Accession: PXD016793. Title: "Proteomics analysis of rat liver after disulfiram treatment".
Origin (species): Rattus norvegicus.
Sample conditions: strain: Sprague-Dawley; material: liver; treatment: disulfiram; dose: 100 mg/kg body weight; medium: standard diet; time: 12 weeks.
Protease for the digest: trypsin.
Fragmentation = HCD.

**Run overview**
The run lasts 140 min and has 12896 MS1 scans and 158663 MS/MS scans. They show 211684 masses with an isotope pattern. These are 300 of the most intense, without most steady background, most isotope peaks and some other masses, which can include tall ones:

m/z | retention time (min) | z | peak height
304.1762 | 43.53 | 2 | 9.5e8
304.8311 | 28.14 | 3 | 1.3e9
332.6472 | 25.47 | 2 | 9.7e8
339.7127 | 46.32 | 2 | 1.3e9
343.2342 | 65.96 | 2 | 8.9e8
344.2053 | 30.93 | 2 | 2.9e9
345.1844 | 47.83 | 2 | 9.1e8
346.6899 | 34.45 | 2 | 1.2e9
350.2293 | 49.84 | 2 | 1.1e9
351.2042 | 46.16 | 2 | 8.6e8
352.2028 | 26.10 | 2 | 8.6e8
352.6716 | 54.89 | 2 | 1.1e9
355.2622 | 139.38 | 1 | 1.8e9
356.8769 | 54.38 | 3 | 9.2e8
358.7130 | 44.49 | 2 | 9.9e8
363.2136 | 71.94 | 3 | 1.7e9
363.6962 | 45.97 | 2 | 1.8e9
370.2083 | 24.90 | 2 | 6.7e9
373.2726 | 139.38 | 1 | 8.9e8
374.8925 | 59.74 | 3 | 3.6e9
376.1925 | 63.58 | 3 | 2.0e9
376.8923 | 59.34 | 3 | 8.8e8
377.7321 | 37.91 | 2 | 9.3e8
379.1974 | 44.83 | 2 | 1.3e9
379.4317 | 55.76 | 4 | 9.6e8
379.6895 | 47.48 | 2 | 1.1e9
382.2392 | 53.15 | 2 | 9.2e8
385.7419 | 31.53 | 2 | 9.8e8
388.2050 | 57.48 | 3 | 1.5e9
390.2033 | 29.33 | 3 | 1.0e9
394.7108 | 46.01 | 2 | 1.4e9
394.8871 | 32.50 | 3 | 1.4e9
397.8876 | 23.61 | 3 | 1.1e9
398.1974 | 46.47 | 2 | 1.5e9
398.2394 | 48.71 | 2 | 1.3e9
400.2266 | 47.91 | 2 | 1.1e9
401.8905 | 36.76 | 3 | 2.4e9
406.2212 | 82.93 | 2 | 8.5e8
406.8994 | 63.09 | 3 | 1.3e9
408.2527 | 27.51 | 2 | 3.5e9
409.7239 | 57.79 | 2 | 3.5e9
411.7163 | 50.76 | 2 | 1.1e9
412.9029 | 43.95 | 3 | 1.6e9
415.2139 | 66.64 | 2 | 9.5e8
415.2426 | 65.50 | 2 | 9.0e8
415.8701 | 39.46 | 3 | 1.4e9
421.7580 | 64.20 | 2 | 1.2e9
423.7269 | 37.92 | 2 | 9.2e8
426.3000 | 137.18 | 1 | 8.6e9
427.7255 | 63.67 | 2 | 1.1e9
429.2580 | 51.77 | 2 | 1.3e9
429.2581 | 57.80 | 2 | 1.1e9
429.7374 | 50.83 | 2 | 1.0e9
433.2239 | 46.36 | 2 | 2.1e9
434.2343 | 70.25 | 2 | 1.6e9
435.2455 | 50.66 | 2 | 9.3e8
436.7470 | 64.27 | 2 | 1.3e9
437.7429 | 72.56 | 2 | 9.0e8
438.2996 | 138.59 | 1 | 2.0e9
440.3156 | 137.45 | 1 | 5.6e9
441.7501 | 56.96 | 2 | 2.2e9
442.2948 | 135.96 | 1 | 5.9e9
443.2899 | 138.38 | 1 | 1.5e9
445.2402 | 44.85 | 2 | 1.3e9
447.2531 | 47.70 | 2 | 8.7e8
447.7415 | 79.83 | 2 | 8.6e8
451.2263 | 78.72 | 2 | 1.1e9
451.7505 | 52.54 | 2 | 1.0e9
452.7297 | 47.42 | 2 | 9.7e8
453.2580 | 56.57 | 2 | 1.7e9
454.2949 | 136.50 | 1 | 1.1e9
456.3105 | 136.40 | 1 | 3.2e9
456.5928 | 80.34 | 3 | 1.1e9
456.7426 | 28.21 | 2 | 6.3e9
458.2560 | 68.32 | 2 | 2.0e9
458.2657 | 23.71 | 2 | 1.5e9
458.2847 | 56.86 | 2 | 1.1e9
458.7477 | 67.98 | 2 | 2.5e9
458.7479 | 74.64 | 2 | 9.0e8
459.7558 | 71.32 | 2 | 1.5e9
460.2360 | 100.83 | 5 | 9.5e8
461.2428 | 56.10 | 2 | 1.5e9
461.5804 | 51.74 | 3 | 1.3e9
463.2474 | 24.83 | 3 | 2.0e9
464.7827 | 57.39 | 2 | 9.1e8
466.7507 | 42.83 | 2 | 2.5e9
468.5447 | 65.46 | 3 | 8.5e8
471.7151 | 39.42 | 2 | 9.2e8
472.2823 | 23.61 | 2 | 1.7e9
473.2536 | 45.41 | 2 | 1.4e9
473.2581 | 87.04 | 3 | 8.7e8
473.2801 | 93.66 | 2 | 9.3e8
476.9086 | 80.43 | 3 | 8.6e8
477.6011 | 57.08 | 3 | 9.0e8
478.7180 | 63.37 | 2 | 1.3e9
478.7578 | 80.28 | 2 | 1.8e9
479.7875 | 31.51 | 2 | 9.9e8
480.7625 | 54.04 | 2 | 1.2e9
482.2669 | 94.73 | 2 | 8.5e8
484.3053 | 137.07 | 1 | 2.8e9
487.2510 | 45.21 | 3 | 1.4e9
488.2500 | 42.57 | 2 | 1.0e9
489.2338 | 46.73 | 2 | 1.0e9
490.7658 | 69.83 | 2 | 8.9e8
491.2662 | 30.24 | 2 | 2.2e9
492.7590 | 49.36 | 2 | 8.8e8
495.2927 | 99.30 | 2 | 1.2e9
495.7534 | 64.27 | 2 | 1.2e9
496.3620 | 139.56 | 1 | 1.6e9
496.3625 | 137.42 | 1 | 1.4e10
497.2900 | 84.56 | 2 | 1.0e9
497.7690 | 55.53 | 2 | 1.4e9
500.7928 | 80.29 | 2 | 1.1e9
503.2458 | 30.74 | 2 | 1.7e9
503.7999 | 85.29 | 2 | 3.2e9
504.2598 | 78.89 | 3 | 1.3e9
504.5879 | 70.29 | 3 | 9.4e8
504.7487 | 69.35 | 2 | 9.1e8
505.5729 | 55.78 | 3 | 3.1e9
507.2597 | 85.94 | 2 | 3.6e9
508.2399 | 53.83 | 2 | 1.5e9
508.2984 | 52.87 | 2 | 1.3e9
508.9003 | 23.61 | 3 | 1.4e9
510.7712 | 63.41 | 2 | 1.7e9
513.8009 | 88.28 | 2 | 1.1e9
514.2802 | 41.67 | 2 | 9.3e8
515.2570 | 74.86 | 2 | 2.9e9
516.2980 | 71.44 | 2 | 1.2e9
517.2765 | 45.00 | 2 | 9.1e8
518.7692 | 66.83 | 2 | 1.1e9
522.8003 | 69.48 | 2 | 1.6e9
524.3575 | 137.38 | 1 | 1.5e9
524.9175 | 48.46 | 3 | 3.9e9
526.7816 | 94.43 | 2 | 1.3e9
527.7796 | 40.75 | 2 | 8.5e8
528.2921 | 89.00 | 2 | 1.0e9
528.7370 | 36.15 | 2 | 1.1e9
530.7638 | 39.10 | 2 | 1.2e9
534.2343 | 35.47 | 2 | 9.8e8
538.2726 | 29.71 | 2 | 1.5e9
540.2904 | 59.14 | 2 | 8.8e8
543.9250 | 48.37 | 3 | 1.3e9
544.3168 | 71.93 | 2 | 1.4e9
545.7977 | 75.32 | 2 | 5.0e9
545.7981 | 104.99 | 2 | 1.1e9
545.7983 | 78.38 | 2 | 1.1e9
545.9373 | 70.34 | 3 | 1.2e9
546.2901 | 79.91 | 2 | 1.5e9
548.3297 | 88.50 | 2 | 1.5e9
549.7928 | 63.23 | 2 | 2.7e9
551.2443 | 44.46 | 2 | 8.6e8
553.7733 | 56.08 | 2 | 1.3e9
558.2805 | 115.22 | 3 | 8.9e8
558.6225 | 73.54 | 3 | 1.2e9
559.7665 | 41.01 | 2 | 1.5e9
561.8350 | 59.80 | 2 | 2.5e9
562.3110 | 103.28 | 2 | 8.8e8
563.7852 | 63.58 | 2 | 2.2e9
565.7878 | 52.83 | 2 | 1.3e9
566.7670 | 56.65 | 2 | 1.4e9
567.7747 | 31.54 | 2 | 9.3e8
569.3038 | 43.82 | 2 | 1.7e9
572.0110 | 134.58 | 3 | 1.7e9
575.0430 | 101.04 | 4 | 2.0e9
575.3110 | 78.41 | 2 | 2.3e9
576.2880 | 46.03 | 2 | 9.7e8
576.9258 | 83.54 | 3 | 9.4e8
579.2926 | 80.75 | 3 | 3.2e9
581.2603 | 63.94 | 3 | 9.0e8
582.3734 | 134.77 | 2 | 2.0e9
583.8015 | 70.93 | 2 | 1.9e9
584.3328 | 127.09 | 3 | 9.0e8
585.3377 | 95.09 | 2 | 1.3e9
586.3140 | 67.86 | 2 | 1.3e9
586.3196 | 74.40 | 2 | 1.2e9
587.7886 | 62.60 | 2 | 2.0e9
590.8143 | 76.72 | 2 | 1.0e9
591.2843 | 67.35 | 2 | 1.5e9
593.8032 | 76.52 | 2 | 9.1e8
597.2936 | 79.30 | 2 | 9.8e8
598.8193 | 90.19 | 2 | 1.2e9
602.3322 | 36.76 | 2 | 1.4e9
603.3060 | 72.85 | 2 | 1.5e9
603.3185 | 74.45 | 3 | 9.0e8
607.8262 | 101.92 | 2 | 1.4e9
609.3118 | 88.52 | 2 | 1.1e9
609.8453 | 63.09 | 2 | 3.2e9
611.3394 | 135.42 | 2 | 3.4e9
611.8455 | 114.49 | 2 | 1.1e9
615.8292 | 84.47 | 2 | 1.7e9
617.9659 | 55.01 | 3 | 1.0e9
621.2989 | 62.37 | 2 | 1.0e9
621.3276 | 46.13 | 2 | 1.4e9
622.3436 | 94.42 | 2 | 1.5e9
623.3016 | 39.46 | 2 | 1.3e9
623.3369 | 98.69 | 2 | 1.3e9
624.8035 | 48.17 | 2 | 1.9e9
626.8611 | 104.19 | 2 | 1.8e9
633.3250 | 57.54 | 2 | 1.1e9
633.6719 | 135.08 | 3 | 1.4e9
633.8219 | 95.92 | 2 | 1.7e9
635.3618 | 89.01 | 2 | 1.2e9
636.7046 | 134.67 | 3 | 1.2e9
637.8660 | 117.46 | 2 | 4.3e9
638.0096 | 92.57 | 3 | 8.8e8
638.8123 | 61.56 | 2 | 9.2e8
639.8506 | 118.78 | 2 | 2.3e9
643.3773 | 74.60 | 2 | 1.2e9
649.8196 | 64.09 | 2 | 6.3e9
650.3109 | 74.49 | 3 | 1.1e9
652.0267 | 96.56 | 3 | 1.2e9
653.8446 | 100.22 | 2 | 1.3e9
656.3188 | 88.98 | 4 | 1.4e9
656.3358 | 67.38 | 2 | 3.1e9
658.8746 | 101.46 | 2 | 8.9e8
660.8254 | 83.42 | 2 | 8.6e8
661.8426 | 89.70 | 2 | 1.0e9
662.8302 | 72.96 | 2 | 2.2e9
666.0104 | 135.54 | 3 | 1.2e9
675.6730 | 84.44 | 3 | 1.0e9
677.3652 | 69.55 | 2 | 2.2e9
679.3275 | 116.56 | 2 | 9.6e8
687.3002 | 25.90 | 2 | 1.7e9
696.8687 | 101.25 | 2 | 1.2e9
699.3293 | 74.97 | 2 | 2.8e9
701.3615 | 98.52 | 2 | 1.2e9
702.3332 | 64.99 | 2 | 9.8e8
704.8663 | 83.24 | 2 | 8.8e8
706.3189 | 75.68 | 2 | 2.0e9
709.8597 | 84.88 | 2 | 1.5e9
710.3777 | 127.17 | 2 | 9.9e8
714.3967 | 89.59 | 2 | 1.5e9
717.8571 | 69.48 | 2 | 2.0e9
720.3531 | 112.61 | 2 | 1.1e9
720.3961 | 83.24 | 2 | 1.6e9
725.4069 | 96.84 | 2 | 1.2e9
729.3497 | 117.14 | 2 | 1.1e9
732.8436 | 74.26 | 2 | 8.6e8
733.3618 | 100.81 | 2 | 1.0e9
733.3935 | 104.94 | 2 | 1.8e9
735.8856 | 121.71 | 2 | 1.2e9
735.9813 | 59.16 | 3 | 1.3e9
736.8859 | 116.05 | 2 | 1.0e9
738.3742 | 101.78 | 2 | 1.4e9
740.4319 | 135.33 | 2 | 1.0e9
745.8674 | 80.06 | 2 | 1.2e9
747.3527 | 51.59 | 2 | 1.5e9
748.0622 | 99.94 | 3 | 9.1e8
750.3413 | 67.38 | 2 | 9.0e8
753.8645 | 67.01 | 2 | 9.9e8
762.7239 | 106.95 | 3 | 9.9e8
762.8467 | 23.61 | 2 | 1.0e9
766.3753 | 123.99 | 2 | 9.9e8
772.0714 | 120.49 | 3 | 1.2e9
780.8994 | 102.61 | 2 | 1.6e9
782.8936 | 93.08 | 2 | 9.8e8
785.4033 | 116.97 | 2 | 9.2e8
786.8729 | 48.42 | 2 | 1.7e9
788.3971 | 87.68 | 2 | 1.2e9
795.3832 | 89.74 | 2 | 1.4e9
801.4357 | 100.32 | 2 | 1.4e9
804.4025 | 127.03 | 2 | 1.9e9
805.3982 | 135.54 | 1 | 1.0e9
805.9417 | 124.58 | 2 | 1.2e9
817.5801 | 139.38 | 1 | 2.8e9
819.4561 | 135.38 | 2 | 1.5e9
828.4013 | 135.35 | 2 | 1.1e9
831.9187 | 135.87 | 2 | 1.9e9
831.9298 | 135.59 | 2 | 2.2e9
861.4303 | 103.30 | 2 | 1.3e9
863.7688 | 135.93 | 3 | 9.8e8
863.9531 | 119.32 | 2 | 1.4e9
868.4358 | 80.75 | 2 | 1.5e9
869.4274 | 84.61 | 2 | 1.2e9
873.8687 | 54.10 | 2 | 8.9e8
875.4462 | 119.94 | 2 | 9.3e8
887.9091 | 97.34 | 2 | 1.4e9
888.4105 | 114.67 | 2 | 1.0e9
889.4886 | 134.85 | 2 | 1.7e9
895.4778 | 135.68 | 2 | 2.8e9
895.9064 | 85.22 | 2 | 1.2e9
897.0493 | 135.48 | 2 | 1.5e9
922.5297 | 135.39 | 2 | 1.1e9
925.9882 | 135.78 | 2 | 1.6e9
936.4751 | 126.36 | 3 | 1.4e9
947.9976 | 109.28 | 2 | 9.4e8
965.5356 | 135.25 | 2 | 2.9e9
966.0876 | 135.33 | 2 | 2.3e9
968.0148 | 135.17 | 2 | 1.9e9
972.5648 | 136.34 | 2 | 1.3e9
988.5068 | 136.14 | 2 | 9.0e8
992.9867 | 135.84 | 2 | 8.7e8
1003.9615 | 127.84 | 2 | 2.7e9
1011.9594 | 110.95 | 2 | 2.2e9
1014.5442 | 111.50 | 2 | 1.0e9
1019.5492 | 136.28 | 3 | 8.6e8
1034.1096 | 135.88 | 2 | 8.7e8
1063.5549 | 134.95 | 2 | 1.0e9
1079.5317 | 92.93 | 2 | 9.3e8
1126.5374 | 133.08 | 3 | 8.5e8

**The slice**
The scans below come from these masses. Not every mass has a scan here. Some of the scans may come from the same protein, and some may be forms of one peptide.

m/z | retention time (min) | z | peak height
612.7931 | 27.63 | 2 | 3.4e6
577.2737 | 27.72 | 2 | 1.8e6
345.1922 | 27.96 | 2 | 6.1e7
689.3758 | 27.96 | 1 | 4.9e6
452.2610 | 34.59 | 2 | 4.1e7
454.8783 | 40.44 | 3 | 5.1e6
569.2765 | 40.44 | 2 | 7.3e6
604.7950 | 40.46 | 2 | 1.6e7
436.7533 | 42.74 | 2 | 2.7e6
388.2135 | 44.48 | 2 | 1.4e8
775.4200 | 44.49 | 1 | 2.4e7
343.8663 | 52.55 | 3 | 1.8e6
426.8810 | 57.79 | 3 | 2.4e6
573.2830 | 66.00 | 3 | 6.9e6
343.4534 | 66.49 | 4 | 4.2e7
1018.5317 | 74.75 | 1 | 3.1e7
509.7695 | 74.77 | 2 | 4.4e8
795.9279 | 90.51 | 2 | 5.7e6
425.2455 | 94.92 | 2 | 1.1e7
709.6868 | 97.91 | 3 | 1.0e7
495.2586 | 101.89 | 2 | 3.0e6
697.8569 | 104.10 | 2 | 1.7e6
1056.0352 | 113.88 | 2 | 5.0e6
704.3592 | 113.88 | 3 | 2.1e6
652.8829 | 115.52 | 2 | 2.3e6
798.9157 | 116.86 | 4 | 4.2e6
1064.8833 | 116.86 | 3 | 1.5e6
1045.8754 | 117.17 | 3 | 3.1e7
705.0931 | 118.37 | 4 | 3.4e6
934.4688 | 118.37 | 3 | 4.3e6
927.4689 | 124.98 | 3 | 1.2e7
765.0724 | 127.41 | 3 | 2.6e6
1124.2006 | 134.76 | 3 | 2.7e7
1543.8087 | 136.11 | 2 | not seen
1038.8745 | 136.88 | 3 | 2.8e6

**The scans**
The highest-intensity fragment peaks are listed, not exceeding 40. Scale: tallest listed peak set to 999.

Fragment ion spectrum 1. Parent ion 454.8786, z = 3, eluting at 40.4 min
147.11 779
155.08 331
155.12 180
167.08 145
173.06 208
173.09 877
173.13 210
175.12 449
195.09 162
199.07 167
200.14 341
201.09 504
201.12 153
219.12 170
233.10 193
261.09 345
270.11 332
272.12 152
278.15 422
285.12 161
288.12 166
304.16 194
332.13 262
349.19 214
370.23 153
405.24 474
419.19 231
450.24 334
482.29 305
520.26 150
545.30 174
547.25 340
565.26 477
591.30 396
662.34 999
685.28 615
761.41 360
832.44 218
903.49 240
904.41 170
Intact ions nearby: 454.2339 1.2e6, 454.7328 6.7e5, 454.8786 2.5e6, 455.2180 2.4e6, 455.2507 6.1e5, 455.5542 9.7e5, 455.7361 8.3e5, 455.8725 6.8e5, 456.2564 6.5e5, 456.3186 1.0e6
Annotation: {"y1": 147.11, "b2": 173.06, "DTA-H2O internal": 270.11, "y2": 278.15, "DTA internal": 288.12, "y3": 349.19, "y4": 450.24, "y5-H2O": 547.25, "y5": 565.26, "b7": 685.28, "y8": 904.41}
Possible sequences:
- GDASKED(-h2o)IDTAMK, 0.55
- GDASKE(-h2o)DIDTAMK, 0.20
- GDAS(-h2o)KEDIDTAMK, 0.15
Localization is not certain.

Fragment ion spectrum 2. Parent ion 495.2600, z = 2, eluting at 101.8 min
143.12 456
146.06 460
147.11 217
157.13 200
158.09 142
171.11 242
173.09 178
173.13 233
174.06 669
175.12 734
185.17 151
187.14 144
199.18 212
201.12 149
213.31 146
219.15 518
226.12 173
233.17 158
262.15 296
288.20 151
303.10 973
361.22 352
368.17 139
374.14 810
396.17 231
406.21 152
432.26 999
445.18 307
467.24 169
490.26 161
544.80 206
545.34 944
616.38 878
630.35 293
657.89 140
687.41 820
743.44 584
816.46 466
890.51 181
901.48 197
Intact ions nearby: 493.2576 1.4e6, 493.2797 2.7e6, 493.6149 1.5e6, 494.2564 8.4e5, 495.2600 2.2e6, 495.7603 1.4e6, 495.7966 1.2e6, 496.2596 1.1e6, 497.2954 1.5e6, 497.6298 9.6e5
Annotation: {"AV-CO internal": 143.12, "a1": 146.06, "y1-NH3": 158.09, "AV internal": 171.11, "b1": 174.06, "y1": 175.12, "y2": 262.15, "b2": 303.10, "y3": 361.22, "b3": 374.14, "y4": 432.26, "b4": 445.18, "y5": 545.34, "y6": 616.38, "y7": 687.41, "y8": 816.46}
Possible sequences:
- (ac)-MEAALAVSR, 0.99

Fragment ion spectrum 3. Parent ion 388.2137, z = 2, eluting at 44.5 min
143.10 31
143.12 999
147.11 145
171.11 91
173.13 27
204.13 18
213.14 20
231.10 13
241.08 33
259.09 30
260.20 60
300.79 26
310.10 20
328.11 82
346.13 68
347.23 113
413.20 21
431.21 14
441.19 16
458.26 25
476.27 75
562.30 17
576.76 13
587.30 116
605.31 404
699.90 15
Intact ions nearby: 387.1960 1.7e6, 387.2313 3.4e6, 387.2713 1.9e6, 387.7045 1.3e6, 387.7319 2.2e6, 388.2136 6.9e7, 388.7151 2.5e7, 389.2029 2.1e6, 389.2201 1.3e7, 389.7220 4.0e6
Annotation: {"a2": 143.12, "y1": 147.11, "b2": 171.11, "EE-CO internal": 231.10, "EE-H2O internal": 241.08, "EE internal": 259.09, "y2": 260.20, "EES-H2O internal": 328.11, "EES internal": 346.13, "y3": 347.23, "y4-H2O": 458.26, "y4": 476.27, "y5-H2O": 587.30, "y5": 605.31}
Possible sequences:
- GIEESLK, 0.98

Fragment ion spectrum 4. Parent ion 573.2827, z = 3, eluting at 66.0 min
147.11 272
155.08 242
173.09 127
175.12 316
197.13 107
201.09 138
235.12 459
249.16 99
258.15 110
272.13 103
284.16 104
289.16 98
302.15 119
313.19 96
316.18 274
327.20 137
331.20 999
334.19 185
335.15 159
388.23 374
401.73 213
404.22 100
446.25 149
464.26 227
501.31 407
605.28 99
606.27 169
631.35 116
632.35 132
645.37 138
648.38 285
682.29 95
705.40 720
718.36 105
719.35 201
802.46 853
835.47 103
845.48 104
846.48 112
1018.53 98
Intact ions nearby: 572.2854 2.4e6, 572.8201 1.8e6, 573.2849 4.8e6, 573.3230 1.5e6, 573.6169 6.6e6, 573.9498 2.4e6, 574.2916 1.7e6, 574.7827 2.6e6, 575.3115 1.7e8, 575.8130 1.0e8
Annotation: {"PG internal": 155.08, "y1": 175.12, "PV internal": 197.13, "b2": 235.12, "y2-NH3": 272.13, "PVS internal": 284.16, "y2": 289.16, "PGF internal": 302.15, "b3-H2O": 316.18, "IVN internal": 327.20, "b3": 334.19, "y3": 388.23, "y7++": 401.73, "y4": 501.31, "y5": 648.38, "b6-H2O": 682.29, "y6": 705.40, "y7": 802.46, "y9": 1018.53}
Possible sequences:
- HPVSC(triox)KDTPGFIVNR, 0.70

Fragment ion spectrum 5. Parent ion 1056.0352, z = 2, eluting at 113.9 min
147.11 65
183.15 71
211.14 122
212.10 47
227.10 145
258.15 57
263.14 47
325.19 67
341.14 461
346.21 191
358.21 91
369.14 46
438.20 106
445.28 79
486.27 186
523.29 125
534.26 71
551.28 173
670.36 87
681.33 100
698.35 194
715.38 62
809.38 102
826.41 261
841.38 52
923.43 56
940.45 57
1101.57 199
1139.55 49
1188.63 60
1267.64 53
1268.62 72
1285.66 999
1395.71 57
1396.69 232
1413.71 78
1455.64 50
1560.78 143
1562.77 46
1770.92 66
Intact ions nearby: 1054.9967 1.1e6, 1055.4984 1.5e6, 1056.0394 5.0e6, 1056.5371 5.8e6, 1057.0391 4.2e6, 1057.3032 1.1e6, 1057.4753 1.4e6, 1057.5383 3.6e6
Annotation: {"y1": 147.11, "PL-CO internal": 183.15, "PL internal": 211.14, "NP internal": 212.10, "b2": 227.10, "y2-NH3": 258.15, "NPL internal": 325.19, "b3": 341.14, "y3": 346.21, "PLF internal": 358.21, "b4": 438.20, "y4": 445.28, "PLFQ internal": 486.27, "a5": 523.29, "b5-NH3": 534.26, "b5": 551.28, "a6": 670.36, "b6-NH3": 681.33, "b6": 698.35, "b7-NH3": 809.38, "b7": 826.41, "y10": 1101.57, "y12-H2O": 1267.64, "y12-NH3": 1268.62, "y12": 1285.66, "y13-H2O": 1395.71, "y13-NH3": 1396.69, "y13": 1413.71, "y14": 1560.78, "y16": 1770.92}
Possible sequences:
- PENPLFQPSPSMNNLVAQK, 0.99

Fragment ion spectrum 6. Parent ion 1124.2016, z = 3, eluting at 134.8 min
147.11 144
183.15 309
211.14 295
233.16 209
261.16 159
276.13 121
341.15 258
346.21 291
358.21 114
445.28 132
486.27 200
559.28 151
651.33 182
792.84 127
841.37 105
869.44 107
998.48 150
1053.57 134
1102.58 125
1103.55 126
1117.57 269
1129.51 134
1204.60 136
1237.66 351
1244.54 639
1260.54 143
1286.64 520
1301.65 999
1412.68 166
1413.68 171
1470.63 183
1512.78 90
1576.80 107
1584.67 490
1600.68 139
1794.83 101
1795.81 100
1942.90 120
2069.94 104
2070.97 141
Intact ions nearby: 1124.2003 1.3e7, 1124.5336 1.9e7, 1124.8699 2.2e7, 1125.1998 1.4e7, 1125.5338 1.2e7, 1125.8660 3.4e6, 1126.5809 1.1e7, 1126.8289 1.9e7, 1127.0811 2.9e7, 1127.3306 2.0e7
Against scan 5, this peptide measures about 1259.53 Da heavier. The peaks in common include scan 5's y1, y3 and y4.
Annotation: {"y1": 147.11, "PL-CO internal": 183.15, "PL internal": 211.14, "a2": 233.16, "b2": 261.16, "FQ internal": 276.13, "PEN internal": 341.15, "y3": 346.21, "PLF internal": 358.21, "y4": 445.28, "PLFQ internal": 486.27, "y10++": 559.28, "y12++": 651.33, "b13++": 792.84, "b14++": 841.37, "b7": 869.44, "b8": 998.48, "y10-CH4SO": 1053.57, "y10": 1117.57, "b9": 1129.51, "y11": 1204.60, "y12-CH4SO": 1237.66, "b10": 1244.54, "y12": 1301.65, "y13-NH3": 1412.68, "y13-NH3 M+1": 1413.68, "b12": 1470.63, "y14-CH4SO": 1512.78, "y14": 1576.80, "b13": 1584.67, "b15": 1794.83, "b17": 2069.94}
Possible sequences:
- FILDGWHEMDPENPLFQPSPSM(ox)NNLVAQK, 0.99

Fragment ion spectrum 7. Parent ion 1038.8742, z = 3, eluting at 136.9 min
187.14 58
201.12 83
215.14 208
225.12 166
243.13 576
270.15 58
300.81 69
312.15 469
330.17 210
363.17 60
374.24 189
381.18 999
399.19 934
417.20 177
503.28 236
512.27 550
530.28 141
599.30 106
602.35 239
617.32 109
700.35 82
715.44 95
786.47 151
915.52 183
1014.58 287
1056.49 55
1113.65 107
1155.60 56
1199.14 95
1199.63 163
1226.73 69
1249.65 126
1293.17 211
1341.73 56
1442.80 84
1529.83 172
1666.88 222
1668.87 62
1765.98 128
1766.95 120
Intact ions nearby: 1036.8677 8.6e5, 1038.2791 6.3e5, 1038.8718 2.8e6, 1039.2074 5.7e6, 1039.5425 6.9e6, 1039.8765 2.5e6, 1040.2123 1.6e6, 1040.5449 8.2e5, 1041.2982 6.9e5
Annotation: {"LS internal": 201.12, "a2": 215.14, "b2-H2O": 225.12, "b2": 243.13, "b3-H2O": 312.15, "b3": 330.17, "y3": 374.24, "b4-H2O": 399.19, "b4": 417.20, "y4": 503.28, "b5-H2O": 512.27, "b5": 530.28, "b6-H2O": 599.30, "y5": 602.35, "b6": 617.32, "b7-H2O": 700.35, "y6": 715.44, "y7": 786.47, "y8": 915.52, "y9": 1014.58, "y10": 1113.65, "y22++": 1155.60, "y23++": 1199.14, "y11": 1226.73, "y24++": 1249.65, "y25++": 1293.17, "y13": 1442.80, "y14": 1529.83, "y15": 1666.88, "y16": 1765.98}
Possible sequences:
- (fo)-TLSSLSTSTDAASVVHSTDLVVEAIVENLK, 0.90

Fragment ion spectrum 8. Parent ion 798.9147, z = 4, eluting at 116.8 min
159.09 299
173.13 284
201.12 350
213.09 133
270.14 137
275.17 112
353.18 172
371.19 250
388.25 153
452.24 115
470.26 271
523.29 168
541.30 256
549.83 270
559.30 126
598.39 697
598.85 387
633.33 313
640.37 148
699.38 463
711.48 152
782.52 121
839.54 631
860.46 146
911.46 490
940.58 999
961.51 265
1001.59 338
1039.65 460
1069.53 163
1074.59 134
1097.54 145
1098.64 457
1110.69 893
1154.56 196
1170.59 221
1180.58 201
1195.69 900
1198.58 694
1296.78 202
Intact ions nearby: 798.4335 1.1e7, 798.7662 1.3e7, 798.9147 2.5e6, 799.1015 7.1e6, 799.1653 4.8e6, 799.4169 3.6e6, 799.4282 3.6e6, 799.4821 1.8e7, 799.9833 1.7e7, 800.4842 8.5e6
Annotation: {"a2": 201.12, "y6": 633.33, "y8": 860.46, "y9": 961.51, "y10": 1074.59}
Possible sequences:
- LDKFAAEH(cam)TIFASNTSSLQITNIANATTR, 0.15
- LDK(cam)FAAEHTIFASNTSSLQITNIANATTR, 0.15
- (cam)-LDKFAAEHTIFASNTSSLQITNIANATTR, 0.05
Localization is not certain.

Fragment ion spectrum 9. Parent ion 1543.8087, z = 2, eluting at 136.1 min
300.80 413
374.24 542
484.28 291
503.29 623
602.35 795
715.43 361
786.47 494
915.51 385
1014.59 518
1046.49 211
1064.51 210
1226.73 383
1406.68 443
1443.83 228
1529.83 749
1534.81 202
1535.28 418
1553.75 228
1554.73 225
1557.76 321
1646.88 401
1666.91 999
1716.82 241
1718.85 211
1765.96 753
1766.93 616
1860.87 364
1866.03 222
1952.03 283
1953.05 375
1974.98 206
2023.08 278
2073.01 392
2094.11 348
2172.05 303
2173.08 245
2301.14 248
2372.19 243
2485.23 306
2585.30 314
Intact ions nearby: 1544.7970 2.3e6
Relative to scan 7, the neutral mass is about 28.00 Da lighter. Recurring here: scan 7's y6, y7, y8, y9, y11, y14, y15 and y16.
Annotation: {"y3": 374.24, "b5-H2O": 484.28, "y4": 503.29, "y5": 602.35, "y6": 715.43, "y7": 786.47, "y8": 915.51, "y9": 1014.59, "b11-H2O": 1046.49, "b11": 1064.51, "y11": 1226.73, "y14": 1529.83, "precursor-H2O++": 1534.81, "precursor-NH3++": 1535.28, "b16": 1557.76, "y15": 1666.91, "y16": 1765.96, "b19": 1860.87, "y19": 2023.08, "b21": 2073.01, "y20": 2094.11, "b23": 2301.14, "b24": 2372.19, "b25": 2485.23, "y25": 2585.30}
Possible sequences:
- TLSSLSTSTDAASVVHSTDLVVEAIVENLK, 0.90

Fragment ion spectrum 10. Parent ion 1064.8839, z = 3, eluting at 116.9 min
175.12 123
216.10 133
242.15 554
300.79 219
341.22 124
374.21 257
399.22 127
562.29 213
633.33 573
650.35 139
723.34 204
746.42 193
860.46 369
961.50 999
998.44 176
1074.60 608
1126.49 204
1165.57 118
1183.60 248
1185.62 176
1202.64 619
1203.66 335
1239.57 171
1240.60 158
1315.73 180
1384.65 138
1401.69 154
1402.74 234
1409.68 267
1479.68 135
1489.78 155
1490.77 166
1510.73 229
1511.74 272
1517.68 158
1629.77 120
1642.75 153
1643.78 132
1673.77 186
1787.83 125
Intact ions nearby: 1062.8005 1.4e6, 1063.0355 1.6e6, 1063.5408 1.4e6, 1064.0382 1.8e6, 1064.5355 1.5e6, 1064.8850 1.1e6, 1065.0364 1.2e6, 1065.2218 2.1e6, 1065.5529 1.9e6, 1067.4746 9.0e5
Annotation: {"y1": 175.12, "NT internal": 216.10, "LQ internal": 242.15, "y5": 562.29, "y6": 633.33, "y7": 746.42, "y8": 860.46, "y9": 961.50, "y10": 1074.60, "b10": 1183.60, "y11-NH3": 1185.62, "y11": 1202.64, "y12": 1315.73, "b12": 1401.69, "y13": 1402.74, "y26-H2O++": 1409.68, "y14": 1489.78}
Possible sequences:
- LDKFAAEH(cam)TIFASNTSSLQITNIANATTR, 0.40
- LDK(cam)FAAEHTIFASNTSSLQITNIANATTR, 0.35
- (cam)-LDKFAAEHTIFASNTSSLQITNIANATTR, 0.05
Localization is not certain.

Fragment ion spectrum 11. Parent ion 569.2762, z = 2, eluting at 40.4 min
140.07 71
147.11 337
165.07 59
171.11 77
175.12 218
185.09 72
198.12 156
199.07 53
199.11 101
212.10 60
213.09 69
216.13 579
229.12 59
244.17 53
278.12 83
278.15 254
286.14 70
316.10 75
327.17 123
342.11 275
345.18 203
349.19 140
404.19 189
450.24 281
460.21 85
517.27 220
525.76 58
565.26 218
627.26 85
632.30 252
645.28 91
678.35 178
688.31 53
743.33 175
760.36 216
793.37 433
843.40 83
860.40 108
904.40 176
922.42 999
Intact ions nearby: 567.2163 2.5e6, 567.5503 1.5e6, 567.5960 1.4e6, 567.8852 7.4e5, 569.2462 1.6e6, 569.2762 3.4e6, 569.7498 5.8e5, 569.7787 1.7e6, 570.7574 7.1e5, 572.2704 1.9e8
Annotation: {"y1": 147.11, "b2-H2O": 198.12, "b2-NH3": 199.11, "b2": 216.13, "DI internal": 229.12, "y2": 278.15, "b3-H2O": 327.17, "b3": 345.18, "y3": 349.19, "y4": 450.24, "b4": 460.21, "y9++": 525.76, "y5": 565.26, "y6": 678.35, "b6": 688.31, "y7": 793.37, "b8": 860.40, "y8-H2O": 904.40, "y8": 922.42}
Possible sequences:
- SKEDIDTAMK, 0.99

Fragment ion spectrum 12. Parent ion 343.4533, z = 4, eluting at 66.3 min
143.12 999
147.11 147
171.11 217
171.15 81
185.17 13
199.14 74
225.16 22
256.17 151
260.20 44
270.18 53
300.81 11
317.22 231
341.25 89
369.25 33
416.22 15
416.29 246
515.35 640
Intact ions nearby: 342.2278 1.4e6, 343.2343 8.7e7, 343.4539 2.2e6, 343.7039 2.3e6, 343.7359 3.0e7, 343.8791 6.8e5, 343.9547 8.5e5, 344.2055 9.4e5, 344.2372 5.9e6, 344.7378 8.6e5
Annotation: no ion series assigned
Possible sequences: no confident match

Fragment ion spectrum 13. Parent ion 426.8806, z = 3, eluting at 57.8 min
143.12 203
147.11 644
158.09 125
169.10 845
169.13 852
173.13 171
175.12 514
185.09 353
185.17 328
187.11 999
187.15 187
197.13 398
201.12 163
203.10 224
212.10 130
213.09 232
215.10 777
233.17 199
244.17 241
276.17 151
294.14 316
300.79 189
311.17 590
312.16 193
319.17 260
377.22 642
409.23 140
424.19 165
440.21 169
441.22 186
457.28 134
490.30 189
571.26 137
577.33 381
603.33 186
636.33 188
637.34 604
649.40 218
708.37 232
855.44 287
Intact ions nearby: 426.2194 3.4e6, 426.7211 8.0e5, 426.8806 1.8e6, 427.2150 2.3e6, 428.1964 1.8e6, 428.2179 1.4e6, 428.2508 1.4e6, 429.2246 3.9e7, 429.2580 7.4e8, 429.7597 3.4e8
Annotation: {"y1-NH3": 158.09, "y1": 175.12, "y2": 276.17, "y3": 377.22, "b4": 424.19, "y4": 490.30, "b5": 571.26, "y5": 577.33, "y6": 708.37, "y7": 855.44}
Possible sequences:
- TGQHFMSITTR, 0.99

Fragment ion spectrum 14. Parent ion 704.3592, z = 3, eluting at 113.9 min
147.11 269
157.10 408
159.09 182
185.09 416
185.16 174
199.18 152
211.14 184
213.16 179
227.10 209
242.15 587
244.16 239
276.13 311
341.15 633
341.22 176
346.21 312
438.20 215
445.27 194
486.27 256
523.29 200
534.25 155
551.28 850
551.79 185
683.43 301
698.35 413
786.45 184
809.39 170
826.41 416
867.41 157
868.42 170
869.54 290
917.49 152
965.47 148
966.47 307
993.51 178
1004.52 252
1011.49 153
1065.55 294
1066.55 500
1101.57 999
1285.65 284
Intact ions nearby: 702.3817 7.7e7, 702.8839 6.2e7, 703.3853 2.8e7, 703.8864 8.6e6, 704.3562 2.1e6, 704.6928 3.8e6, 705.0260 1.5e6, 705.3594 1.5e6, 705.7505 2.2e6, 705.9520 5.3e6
Same neutral mass as scan 5, in a different charge state and at about the same time. Shared peaks include that scan's b5, b6, b7, y1, y3, y4, y10 and y12.
Annotation: {"y1": 147.11, "PS-CO internal": 157.10, "PS internal": 185.09, "LV-CO internal": 185.16, "PL internal": 211.14, "LV internal": 213.16, "b2": 227.10, "FQ internal": 276.13, "b3": 341.15, "y3": 346.21, "b4": 438.20, "y4": 445.27, "PLFQ internal": 486.27, "a5": 523.29, "b5-NH3": 534.25, "b5": 551.28, "b6": 698.35, "y7": 786.45, "b7-NH3": 809.39, "b7": 826.41, "y8": 917.49, "y9": 1004.52, "y10": 1101.57, "y12": 1285.65}
Possible sequences:
- PENPLFQPSPSMNNLVAQK, 0.99

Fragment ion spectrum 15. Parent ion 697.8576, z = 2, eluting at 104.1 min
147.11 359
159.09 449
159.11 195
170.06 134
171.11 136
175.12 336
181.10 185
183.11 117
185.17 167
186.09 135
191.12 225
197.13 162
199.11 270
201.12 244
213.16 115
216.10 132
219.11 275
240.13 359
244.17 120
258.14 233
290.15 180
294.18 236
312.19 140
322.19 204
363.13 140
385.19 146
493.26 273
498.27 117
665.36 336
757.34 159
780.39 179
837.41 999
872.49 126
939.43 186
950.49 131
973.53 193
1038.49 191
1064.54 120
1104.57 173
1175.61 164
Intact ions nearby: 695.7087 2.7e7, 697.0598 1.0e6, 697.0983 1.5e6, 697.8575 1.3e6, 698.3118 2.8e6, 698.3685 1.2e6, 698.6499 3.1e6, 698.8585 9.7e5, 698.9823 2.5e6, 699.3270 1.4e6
Annotation: {"y1": 147.11, "b3-H2O": 240.13, "b3": 258.14, "y8": 939.43, "y9": 1038.49}
Possible sequences:
- GTVVVLNMMESSK, 0.90
Probable second peptide in the scan: M(ox)SQYLENM(ox)NIGDTIEFR, charge 3, m/z 698.31; its peaks: y1 175.12, y2 322.19, b3 363.13, y5 665.36, y6 780.39, y7 837.41, y8 950.49, y9 1064.54

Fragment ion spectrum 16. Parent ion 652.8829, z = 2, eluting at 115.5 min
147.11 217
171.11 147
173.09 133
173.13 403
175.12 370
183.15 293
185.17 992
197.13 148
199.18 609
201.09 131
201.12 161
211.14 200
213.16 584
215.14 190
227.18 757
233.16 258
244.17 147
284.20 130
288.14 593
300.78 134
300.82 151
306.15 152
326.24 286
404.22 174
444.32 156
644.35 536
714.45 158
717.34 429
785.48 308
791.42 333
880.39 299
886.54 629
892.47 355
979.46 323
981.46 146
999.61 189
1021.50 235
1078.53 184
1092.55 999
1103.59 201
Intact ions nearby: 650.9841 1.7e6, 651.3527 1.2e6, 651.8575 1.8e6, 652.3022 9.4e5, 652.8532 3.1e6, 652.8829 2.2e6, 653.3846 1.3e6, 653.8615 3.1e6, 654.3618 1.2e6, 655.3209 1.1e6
Annotation: {"y1": 147.11, "b3-H2O": 288.14, "b3": 306.15, "y4": 444.32, "y7": 714.45, "y8": 785.48, "y9": 886.54, "y10": 999.61}
Possible sequences:
- ASFITANGVALLK, 0.99

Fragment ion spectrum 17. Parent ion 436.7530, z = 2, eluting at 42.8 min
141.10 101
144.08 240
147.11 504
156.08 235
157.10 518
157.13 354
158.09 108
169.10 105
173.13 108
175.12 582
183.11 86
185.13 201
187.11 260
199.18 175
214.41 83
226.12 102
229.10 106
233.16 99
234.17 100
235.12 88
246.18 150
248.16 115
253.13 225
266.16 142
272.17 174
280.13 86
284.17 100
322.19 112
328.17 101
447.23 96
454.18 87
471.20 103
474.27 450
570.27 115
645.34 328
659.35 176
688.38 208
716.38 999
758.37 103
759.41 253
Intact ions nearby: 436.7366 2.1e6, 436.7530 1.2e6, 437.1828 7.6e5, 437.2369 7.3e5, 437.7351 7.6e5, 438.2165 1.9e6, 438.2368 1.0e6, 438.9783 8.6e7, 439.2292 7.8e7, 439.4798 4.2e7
Annotation: {"y1": 147.11, "a2": 157.13, "b2": 185.13, "y2-H2O": 266.16, "y2": 284.17, "y3": 447.23, "y5": 688.38, "y6": 759.41}
Possible sequences:
- IALQYHK, 0.98

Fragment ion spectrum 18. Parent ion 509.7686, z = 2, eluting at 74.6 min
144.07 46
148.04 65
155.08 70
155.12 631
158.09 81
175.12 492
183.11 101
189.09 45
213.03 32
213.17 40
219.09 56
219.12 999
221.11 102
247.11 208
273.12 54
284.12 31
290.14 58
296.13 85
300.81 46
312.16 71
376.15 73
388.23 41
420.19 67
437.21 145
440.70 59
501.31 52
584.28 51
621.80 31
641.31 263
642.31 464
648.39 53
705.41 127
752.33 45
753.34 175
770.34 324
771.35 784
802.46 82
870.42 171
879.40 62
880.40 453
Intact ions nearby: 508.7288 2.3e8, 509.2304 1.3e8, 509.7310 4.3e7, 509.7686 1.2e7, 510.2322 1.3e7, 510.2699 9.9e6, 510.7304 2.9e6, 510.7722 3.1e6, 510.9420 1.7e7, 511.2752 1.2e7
Annotation: {"y1-NH3": 158.09, "y1": 175.12, "a2": 189.09, "b3-H2O": 296.13, "y3": 388.23, "y4": 501.31, "y5": 648.39, "y6": 705.41, "y7": 802.46}
Possible sequences:
- DTPGFIVNR, 0.99
Probable second peptide in the scan: M(ox)VEGFFDR, charge 2, m/z 508.73; its peaks: b2 247.11, y2 290.14, b3 376.15, y3 437.21, y5 641.31, y6 770.34

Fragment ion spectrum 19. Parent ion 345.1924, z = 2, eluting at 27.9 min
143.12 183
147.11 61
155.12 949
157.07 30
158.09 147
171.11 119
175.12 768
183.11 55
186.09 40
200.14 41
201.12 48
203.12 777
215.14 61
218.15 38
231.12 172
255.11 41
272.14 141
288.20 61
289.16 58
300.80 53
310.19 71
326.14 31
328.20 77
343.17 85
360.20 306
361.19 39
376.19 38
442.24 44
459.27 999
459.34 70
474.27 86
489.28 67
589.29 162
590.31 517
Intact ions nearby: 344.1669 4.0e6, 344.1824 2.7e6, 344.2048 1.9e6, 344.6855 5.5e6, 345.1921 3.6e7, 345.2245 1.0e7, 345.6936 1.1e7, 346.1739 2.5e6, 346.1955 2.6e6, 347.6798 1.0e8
Annotation: {"VA-CO internal": 143.12, "y1-NH3": 158.09, "VA internal": 171.11, "y1": 175.12, "AGG internal": 186.09, "a2": 203.12, "b2": 231.12, "y3-NH3": 272.14, "y3": 289.16, "y4-NH3": 343.17, "y4": 360.20, "y5-NH3": 442.24, "y5": 459.27, "y6": 590.31}
Possible sequences:
- VMVAGGR, 0.99

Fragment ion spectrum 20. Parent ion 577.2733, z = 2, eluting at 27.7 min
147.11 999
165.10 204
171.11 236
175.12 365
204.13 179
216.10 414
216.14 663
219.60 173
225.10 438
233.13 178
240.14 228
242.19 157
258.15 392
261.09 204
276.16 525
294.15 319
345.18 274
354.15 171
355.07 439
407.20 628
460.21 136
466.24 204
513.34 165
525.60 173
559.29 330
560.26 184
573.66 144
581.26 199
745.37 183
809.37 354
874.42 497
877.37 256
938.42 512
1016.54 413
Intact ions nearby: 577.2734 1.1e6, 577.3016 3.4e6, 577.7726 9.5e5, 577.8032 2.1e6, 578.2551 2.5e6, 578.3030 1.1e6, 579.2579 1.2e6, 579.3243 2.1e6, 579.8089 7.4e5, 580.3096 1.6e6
Compared with scan 11, this peptide measures about 15.99 Da heavier. Shared peaks include that scan's b2, b3, b4 and y1. Shifted by that mass: that scan's y2 to 294.15, y4 to 466.24, y5 to 581.26, y7 to 809.37, y8 to 938.42.
Annotation: {"y1": 147.11, "b2": 216.14, "y2": 294.15, "b3": 345.18, "b4": 460.21, "y4": 466.24, "y5": 581.26, "y7-CH4SO": 745.37, "y7": 809.37, "y8-CH4SO": 874.42, "y8": 938.42}
Possible sequences:
- SKEDIDTAM(ox)K, 0.99

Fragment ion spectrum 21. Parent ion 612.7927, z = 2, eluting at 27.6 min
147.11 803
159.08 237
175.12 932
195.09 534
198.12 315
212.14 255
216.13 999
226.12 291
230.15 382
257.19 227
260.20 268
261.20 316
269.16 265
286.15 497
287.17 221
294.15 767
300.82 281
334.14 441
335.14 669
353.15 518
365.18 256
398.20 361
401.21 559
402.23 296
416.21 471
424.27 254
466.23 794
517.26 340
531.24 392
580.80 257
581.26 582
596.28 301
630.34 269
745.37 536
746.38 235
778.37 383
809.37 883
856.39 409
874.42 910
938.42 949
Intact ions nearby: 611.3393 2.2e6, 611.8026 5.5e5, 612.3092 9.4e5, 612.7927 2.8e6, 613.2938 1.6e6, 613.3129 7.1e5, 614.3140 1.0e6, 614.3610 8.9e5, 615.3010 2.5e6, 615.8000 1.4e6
Compared with scan 20, this peptide measures about 71.04 Da heavier. Recurring here: that scan's y1, y2, y4, y5, y7 and y8. Moved by the same mass: scan 20's b2 to 287.17 (b3 here), b3 to 416.21 (b4 here), b4 to 531.24 (b5 here).
Annotation: {"y1": 147.11, "b2": 159.08, "y2-CH4SO": 230.15, "b3-H2O": 269.16, "b3": 287.17, "y2": 294.15, "y3": 365.18, "b4-H2O": 398.20, "y4-CH4SO": 402.23, "b4": 416.21, "y4": 466.23, "y5-CH4SO": 517.26, "b5": 531.24, "y5": 581.26, "y6-CH4SO": 630.34, "y7-CH4SO": 745.37, "y7": 809.37, "y8-CH4SO": 874.42, "y8": 938.42}
Possible sequences:
- ASKEDIDTAM(ox)K, 0.99

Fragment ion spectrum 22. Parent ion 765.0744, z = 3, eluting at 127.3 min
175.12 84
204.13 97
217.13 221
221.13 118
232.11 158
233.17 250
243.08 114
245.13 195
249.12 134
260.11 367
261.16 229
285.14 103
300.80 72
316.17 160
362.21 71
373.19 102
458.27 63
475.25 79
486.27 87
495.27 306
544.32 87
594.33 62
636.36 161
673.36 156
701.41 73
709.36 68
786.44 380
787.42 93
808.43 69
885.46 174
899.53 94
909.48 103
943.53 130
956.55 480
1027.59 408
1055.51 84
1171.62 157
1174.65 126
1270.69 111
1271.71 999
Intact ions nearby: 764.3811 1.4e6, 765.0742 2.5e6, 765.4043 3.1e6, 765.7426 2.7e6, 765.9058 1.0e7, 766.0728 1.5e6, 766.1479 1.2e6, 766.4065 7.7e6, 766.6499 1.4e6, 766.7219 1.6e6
Annotation: {"y2": 204.13, "b2": 285.14, "y5": 495.27, "y6": 594.33, "y7": 709.36, "y8": 808.43, "b8": 885.46, "y9": 909.48}
Possible sequences:
- FHSVPAFVLASDLTVDVPGHGK, 0.90
Probable second peptide in the scan: LFVDINQGLEVVGK, charge 2, m/z 765.93; its peaks: b2 261.16, b4 475.25, y7 701.41, y11 1171.62, y12 1270.69

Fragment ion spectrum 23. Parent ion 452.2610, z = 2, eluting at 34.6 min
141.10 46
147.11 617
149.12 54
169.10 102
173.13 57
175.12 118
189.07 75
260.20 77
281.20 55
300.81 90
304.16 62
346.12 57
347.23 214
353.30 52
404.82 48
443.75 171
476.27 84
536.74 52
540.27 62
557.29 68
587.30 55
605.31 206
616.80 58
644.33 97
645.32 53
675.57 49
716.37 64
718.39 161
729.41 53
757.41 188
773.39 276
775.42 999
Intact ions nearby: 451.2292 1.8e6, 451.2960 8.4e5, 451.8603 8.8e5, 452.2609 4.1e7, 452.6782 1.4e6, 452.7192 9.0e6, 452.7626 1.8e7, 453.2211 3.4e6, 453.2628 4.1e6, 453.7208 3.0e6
Against scan 3, this peptide measures about 128.09 Da heavier. The peaks in common include that scan's y1, y2, y3, y4 and y5.
Annotation: {"y1": 147.11, "b2-NH3": 169.10, "y2": 260.20, "b3-H2O": 281.20, "EES internal": 346.12, "y3": 347.23, "precursor-NH3++": 443.75, "y4": 476.27, "b5-NH3": 540.27, "b5": 557.29, "y5-H2O": 587.30, "y5": 605.31, "b6": 644.33, "y6": 718.39, "a7": 729.41, "b7": 757.41, "y7": 775.42}
Possible sequences:
- KGIEESLK, 0.99

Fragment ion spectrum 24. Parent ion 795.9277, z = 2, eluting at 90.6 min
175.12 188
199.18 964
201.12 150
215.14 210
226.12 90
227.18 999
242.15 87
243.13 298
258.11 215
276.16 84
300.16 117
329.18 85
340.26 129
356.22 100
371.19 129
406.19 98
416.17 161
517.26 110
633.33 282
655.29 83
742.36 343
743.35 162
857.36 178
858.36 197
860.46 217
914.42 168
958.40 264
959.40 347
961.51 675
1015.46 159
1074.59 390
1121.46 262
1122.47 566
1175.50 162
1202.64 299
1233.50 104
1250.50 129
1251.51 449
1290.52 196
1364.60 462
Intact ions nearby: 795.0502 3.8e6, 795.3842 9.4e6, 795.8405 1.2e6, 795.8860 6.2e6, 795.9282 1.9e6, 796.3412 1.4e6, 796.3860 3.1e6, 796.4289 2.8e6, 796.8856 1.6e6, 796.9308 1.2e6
Annotation: {"y1": 175.12, "b3-H2O": 258.11, "SLQ internal": 329.18, "b4-H2O": 371.19, "b5": 517.26, "y6": 633.33, "y8": 860.46, "y9": 961.51, "y10": 1074.59, "y11": 1202.64}
Possible sequences:
- TSSLQITNIANATTR, 0.90

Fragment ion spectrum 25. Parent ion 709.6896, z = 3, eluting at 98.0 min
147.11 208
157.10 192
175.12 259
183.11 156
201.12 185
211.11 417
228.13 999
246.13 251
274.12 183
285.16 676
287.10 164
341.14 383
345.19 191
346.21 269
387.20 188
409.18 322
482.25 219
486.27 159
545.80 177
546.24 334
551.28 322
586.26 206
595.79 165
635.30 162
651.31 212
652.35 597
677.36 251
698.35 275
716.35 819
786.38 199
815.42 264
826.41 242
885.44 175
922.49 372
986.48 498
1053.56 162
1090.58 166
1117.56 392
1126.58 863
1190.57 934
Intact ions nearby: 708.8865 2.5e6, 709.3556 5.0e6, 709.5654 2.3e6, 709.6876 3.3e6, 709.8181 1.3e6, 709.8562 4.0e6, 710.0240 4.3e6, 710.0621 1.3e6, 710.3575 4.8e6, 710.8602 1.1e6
Relative to scan 5, this peptide measures about 15.99 Da heavier. The peaks in common include scan 5's b3, b5, b6, b7, y1 and y3. Moved by the same mass: scan 5's y10 to 1117.56.
Annotation: {"y1": 147.11, "b3": 341.14, "y3": 346.21, "b5": 551.28, "b6": 698.35, "b7": 826.41, "y10-CH4SO": 1053.56, "y10": 1117.56}
Possible sequences:
- PENPLFQPSPSM(ox)NNLVAQK, 0.90

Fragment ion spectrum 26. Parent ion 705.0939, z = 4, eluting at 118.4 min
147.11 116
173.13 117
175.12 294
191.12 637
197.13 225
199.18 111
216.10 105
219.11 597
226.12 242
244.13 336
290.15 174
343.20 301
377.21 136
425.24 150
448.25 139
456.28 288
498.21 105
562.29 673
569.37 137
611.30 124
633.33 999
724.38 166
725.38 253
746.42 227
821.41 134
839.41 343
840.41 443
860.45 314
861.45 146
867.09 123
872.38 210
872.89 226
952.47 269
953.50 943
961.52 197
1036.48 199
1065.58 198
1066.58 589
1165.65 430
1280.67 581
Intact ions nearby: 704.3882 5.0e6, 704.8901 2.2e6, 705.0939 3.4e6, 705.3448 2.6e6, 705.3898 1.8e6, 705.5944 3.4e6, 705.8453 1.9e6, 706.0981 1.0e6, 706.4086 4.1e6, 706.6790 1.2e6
Annotation: {"y1": 175.12, "a2": 191.12, "NT internal": 216.10, "b2": 219.11, "b3": 290.15, "QIT internal": 343.20, "y3": 377.21, "y4": 448.25, "LQIT internal": 456.28, "y5": 562.29, "y6": 633.33, "y7": 746.42, "y8": 860.45, "y24+++": 867.09, "b19++": 1036.48}
Possible sequences:
- FAAEHTIFASNTSSLQITNIANATTR with a calcium ion in place of two protons (+37.947 Da); the site is not settled, 0.40

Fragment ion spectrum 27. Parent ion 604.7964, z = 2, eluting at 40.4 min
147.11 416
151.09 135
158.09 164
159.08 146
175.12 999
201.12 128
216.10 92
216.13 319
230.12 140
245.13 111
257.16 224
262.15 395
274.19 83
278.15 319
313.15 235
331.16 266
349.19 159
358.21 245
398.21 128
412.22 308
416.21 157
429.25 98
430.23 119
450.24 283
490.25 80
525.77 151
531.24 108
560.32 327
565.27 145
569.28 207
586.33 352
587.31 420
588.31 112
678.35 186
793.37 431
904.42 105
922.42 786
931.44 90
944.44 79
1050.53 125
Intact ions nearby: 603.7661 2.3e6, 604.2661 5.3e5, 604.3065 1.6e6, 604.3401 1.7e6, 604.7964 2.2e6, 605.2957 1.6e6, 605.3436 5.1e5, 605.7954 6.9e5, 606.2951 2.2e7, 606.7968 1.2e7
Against scan 21, this peptide measures about 15.99 Da lighter. Recurring here: scan 21's b2, b4, b5 and y1. Moved by the same mass: scan 21's y2 to 278.15, y3 to 349.19, y4 to 450.24, y5 to 565.27, y7 to 793.37.
Annotation: {"y1": 147.11, "b2": 159.08, "SK internal": 216.13, "y2": 278.15, "y6-NH3++": 331.16, "y3": 349.19, "b4-H2O": 398.21, "b4": 416.21, "y4": 450.24, "y9++": 525.77, "b5": 531.24, "y5": 565.27, "y10++": 569.28, "y6": 678.35, "y7": 793.37, "y8-H2O": 904.42, "y8": 922.42, "b9": 931.44, "y9": 1050.53}
Possible sequences:
- ASKEDIDTAMK, 0.99

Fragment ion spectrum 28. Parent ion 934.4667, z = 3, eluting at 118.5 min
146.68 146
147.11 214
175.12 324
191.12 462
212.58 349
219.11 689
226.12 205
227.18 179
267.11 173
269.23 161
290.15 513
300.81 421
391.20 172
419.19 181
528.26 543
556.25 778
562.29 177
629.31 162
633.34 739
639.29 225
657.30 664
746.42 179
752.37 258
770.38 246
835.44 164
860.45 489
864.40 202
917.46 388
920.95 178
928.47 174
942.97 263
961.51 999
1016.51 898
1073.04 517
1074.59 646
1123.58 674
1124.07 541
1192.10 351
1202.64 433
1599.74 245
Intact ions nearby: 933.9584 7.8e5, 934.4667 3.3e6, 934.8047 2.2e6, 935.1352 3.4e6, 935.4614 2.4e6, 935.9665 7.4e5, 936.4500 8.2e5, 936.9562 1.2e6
Annotation: no ion series assigned
Possible sequences: unidentified

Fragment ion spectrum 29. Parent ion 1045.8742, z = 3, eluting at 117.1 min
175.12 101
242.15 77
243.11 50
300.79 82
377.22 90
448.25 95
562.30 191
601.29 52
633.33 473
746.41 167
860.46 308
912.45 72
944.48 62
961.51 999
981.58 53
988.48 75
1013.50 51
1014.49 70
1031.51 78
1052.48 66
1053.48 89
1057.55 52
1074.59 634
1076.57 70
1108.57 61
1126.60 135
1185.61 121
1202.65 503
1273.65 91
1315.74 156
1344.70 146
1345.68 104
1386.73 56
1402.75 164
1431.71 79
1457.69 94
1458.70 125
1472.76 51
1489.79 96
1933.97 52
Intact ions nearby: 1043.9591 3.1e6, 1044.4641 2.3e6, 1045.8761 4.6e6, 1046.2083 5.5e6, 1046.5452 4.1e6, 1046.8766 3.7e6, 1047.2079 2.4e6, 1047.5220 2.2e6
Compared with scan 24, this peptide measures about 1544.76 Da heavier. The peaks in common include that scan's y1, y6, y8, y9, y10 and y11.
Annotation: {"y1": 175.12, "LQ internal": 242.15, "y3": 377.22, "y4": 448.25, "y5": 562.30, "y6": 633.33, "y7": 746.41, "y8": 860.46, "b8": 912.45, "y9-NH3": 944.48, "y9": 961.51, "b9": 1013.50, "b19++": 1031.51, "y10-NH3": 1057.55, "y10": 1074.59, "b10-H2O": 1108.57, "b10": 1126.60, "y11-NH3": 1185.61, "y11": 1202.65, "b11": 1273.65, "y12": 1315.74, "b12": 1344.70, "y13": 1402.75, "b13": 1431.71, "y14-NH3": 1472.76, "y14": 1489.79, "b18": 1933.97}
Possible sequences:
- LDKFAAEHTIFASNTSSLQITNIANATTR, 0.99

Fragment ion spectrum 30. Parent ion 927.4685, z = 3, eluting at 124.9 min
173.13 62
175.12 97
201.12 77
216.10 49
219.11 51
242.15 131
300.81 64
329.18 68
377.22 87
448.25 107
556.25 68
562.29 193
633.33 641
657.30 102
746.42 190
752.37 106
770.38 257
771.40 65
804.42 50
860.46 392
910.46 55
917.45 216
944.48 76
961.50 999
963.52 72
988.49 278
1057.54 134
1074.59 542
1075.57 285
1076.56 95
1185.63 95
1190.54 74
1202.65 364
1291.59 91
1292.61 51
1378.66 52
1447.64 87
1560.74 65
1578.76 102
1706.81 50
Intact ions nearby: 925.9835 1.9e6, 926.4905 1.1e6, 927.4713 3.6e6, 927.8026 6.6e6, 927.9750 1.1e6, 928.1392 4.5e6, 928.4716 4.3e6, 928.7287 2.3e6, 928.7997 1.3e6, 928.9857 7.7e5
Compared with scan 29, this peptide measures about 355.22 Da lighter. Shared peaks include scan 29's y4, y5, y6, y7, y8, y9, y10 and y11.
Annotation: {"SL-CO internal": 173.13, "y1": 175.12, "SL internal": 201.12, "TN internal": 216.10, "b2": 219.11, "LQ internal": 242.15, "SLQ internal": 329.18, "y3": 377.22, "y4": 448.25, "b5": 556.25, "y5": 562.29, "y6": 633.33, "b6": 657.30, "y7": 746.42, "b7-H2O": 752.37, "b7": 770.38, "y8": 860.46, "b8": 917.45, "y9-NH3": 944.48, "y9": 961.50, "b9": 988.49, "y10": 1074.59, "y11-NH3": 1185.63, "b11": 1190.54, "y11": 1202.65, "b12": 1291.59, "b14-H2O": 1447.64, "b15-H2O": 1560.74, "b16": 1706.81}
Possible sequences:
- FAAEHTIFASN(deam)TSSLQITNIANATTR, 0.95

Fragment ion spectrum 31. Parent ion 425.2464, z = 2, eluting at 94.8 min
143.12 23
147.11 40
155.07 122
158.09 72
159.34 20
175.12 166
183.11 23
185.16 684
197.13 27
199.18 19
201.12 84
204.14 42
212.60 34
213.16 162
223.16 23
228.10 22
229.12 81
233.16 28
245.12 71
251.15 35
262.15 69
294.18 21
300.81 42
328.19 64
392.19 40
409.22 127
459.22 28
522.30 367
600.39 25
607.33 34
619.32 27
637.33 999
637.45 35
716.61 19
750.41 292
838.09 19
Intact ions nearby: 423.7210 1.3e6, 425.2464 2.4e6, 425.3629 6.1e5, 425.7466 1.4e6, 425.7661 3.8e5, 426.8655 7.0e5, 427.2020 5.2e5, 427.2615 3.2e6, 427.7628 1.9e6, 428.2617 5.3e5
Annotation: {"y1-NH3": 158.09, "y1": 175.12, "a2": 185.16, "LD-CO internal": 201.12, "b2": 213.16, "LD internal": 229.12, "y2-NH3": 245.12, "y2": 262.15, "b3": 328.19, "y3-NH3": 392.19, "y3": 409.22, "y4": 522.30, "y5-H2O": 619.32, "y5": 637.33, "y6": 750.41}
Possible sequences:
- VLDLFSR, 0.99

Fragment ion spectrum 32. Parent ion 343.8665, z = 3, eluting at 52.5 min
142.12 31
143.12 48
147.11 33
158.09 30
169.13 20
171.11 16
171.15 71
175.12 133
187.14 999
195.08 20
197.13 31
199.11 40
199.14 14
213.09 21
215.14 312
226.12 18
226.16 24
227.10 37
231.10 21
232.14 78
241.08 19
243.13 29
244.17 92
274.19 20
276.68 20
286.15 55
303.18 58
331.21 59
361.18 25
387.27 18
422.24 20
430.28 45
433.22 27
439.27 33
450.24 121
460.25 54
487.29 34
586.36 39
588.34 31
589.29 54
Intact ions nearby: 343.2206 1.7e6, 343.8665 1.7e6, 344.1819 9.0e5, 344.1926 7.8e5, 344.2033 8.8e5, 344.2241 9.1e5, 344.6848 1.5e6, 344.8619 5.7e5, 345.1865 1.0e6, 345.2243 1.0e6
Annotation: {"y1-NH3": 158.09, "y1": 175.12, "y2-NH3": 286.15, "y2": 303.18, "y3-NH3": 433.22, "y3": 450.24}
Possible sequences:
- LKNE(-h2o)LFQR, 0.35

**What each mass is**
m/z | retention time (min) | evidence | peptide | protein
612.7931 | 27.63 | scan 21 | ASKEDIDTAM(ox)K | Hadh
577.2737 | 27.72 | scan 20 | SKEDIDTAM(ox)K | Hadh
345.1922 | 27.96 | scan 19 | VMVAGGR | Flot1
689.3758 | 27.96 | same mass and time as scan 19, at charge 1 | VMVAGGR | Flot1
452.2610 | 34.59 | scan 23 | KGIEESLK | Hadh
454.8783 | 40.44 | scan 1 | GDASKED(-h2o)IDTAMK (site uncertain) | Hadh
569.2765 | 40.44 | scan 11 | SKEDIDTAMK | Hadh
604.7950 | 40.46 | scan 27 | ASKEDIDTAMK | Hadh
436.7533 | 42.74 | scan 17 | IALQYHK | L3hypdh
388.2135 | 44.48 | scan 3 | GIEESLK | Hadh
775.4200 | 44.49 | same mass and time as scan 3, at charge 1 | GIEESLK | Hadh
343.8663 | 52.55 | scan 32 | LKNE(-h2o)LFQR (only a guess) | Hadh, if the peptide is right
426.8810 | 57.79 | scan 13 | TGQHFMSITTR | Nat8f4
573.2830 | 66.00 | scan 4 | HPVSC(triox)KDTPGFIVNR (uncertain) | Hadh, if the peptide is right
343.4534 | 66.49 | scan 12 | unknown | -
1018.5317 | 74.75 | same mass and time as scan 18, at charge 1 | DTPGFIVNR | Hadh
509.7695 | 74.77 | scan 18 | DTPGFIVNR | Hadh
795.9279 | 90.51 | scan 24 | TSSLQITNIANATTR | Hadh
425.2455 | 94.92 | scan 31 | VLDLFSR | Nat8f4
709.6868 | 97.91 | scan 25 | PENPLFQPSPSM(ox)NNLVAQK | Hadh
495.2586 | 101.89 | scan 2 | (ac)-MEAALAVSR | L3hypdh
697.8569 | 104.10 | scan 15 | GTVVVLNMMESSK | Unc45a
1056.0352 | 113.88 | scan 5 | PENPLFQPSPSMNNLVAQK | Hadh
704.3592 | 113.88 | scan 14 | PENPLFQPSPSMNNLVAQK | Hadh
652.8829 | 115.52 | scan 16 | ASFITANGVALLK | Unc45a
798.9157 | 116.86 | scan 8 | LDKFAAEH(cam)TIFASNTSSLQITNIANATTR (only a guess) | Hadh, if the peptide is right
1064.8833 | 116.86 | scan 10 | LDKFAAEH(cam)TIFASNTSSLQITNIANATTR (only a guess) | Hadh, if the peptide is right
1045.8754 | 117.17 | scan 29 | LDKFAAEHTIFASNTSSLQITNIANATTR | Hadh
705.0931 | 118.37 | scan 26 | FAAEHTIFASNTSSLQITNIANATTR, carrying a calcium ion in place of two protons (+37.947 Da) at an undetermined site (only a guess) | Hadh, if the peptide is right
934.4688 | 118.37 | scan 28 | unknown | -
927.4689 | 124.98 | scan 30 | FAAEHTIFASN(deam)TSSLQITNIANATTR | Hadh
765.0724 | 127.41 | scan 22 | FHSVPAFVLASDLTVDVPGHGK | L3hypdh
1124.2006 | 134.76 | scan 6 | FILDGWHEMDPENPLFQPSPSM(ox)NNLVAQK | Hadh
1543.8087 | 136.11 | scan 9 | TLSSLSTSTDAASVVHSTDLVVEAIVENLK | Hadh
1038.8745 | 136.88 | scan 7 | (fo)-TLSSLSTSTDAASVVHSTDLVVEAIVENLK | Hadh

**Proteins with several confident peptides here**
- Scans 1, 3, 5, 6, 7, 9, 11, 14, 18, 20, 21, 23, 24, 25, 27, 29 and 30: 12 peptides of Hydroxyacyl-coenzyme A dehydrogenase, mitochondrial (Hadh, Q9WVK7). These scans cover residues 68-75, 96-125, 134-162, 213-221, 237-249 and 272-300 of its 314 residues. Scans 4, 8, 10, 26 and 32 may belong here too.
- Scans 2, 17 and 22: 3 peptides of trans-L-3-hydroxyproline dehydratase (L3hypdh, A6HC29). These scans cover residues 1-9, 159-180 and 281-287 of its 354 residues.
- Scans 13 and 31: 2 peptides of N-acetyltransferase 8 (GCN5-related) family member 4 (Nat8f4, M0RDW3). These scans cover residues 17-23 and 195-205 of its 226 residues.
- Scans 15 and 16: 2 peptides of Protein unc-45 homolog A (Unc45a, Q32PZ3). These scans cover residues 471-483 and 882-894 of its 944 residues.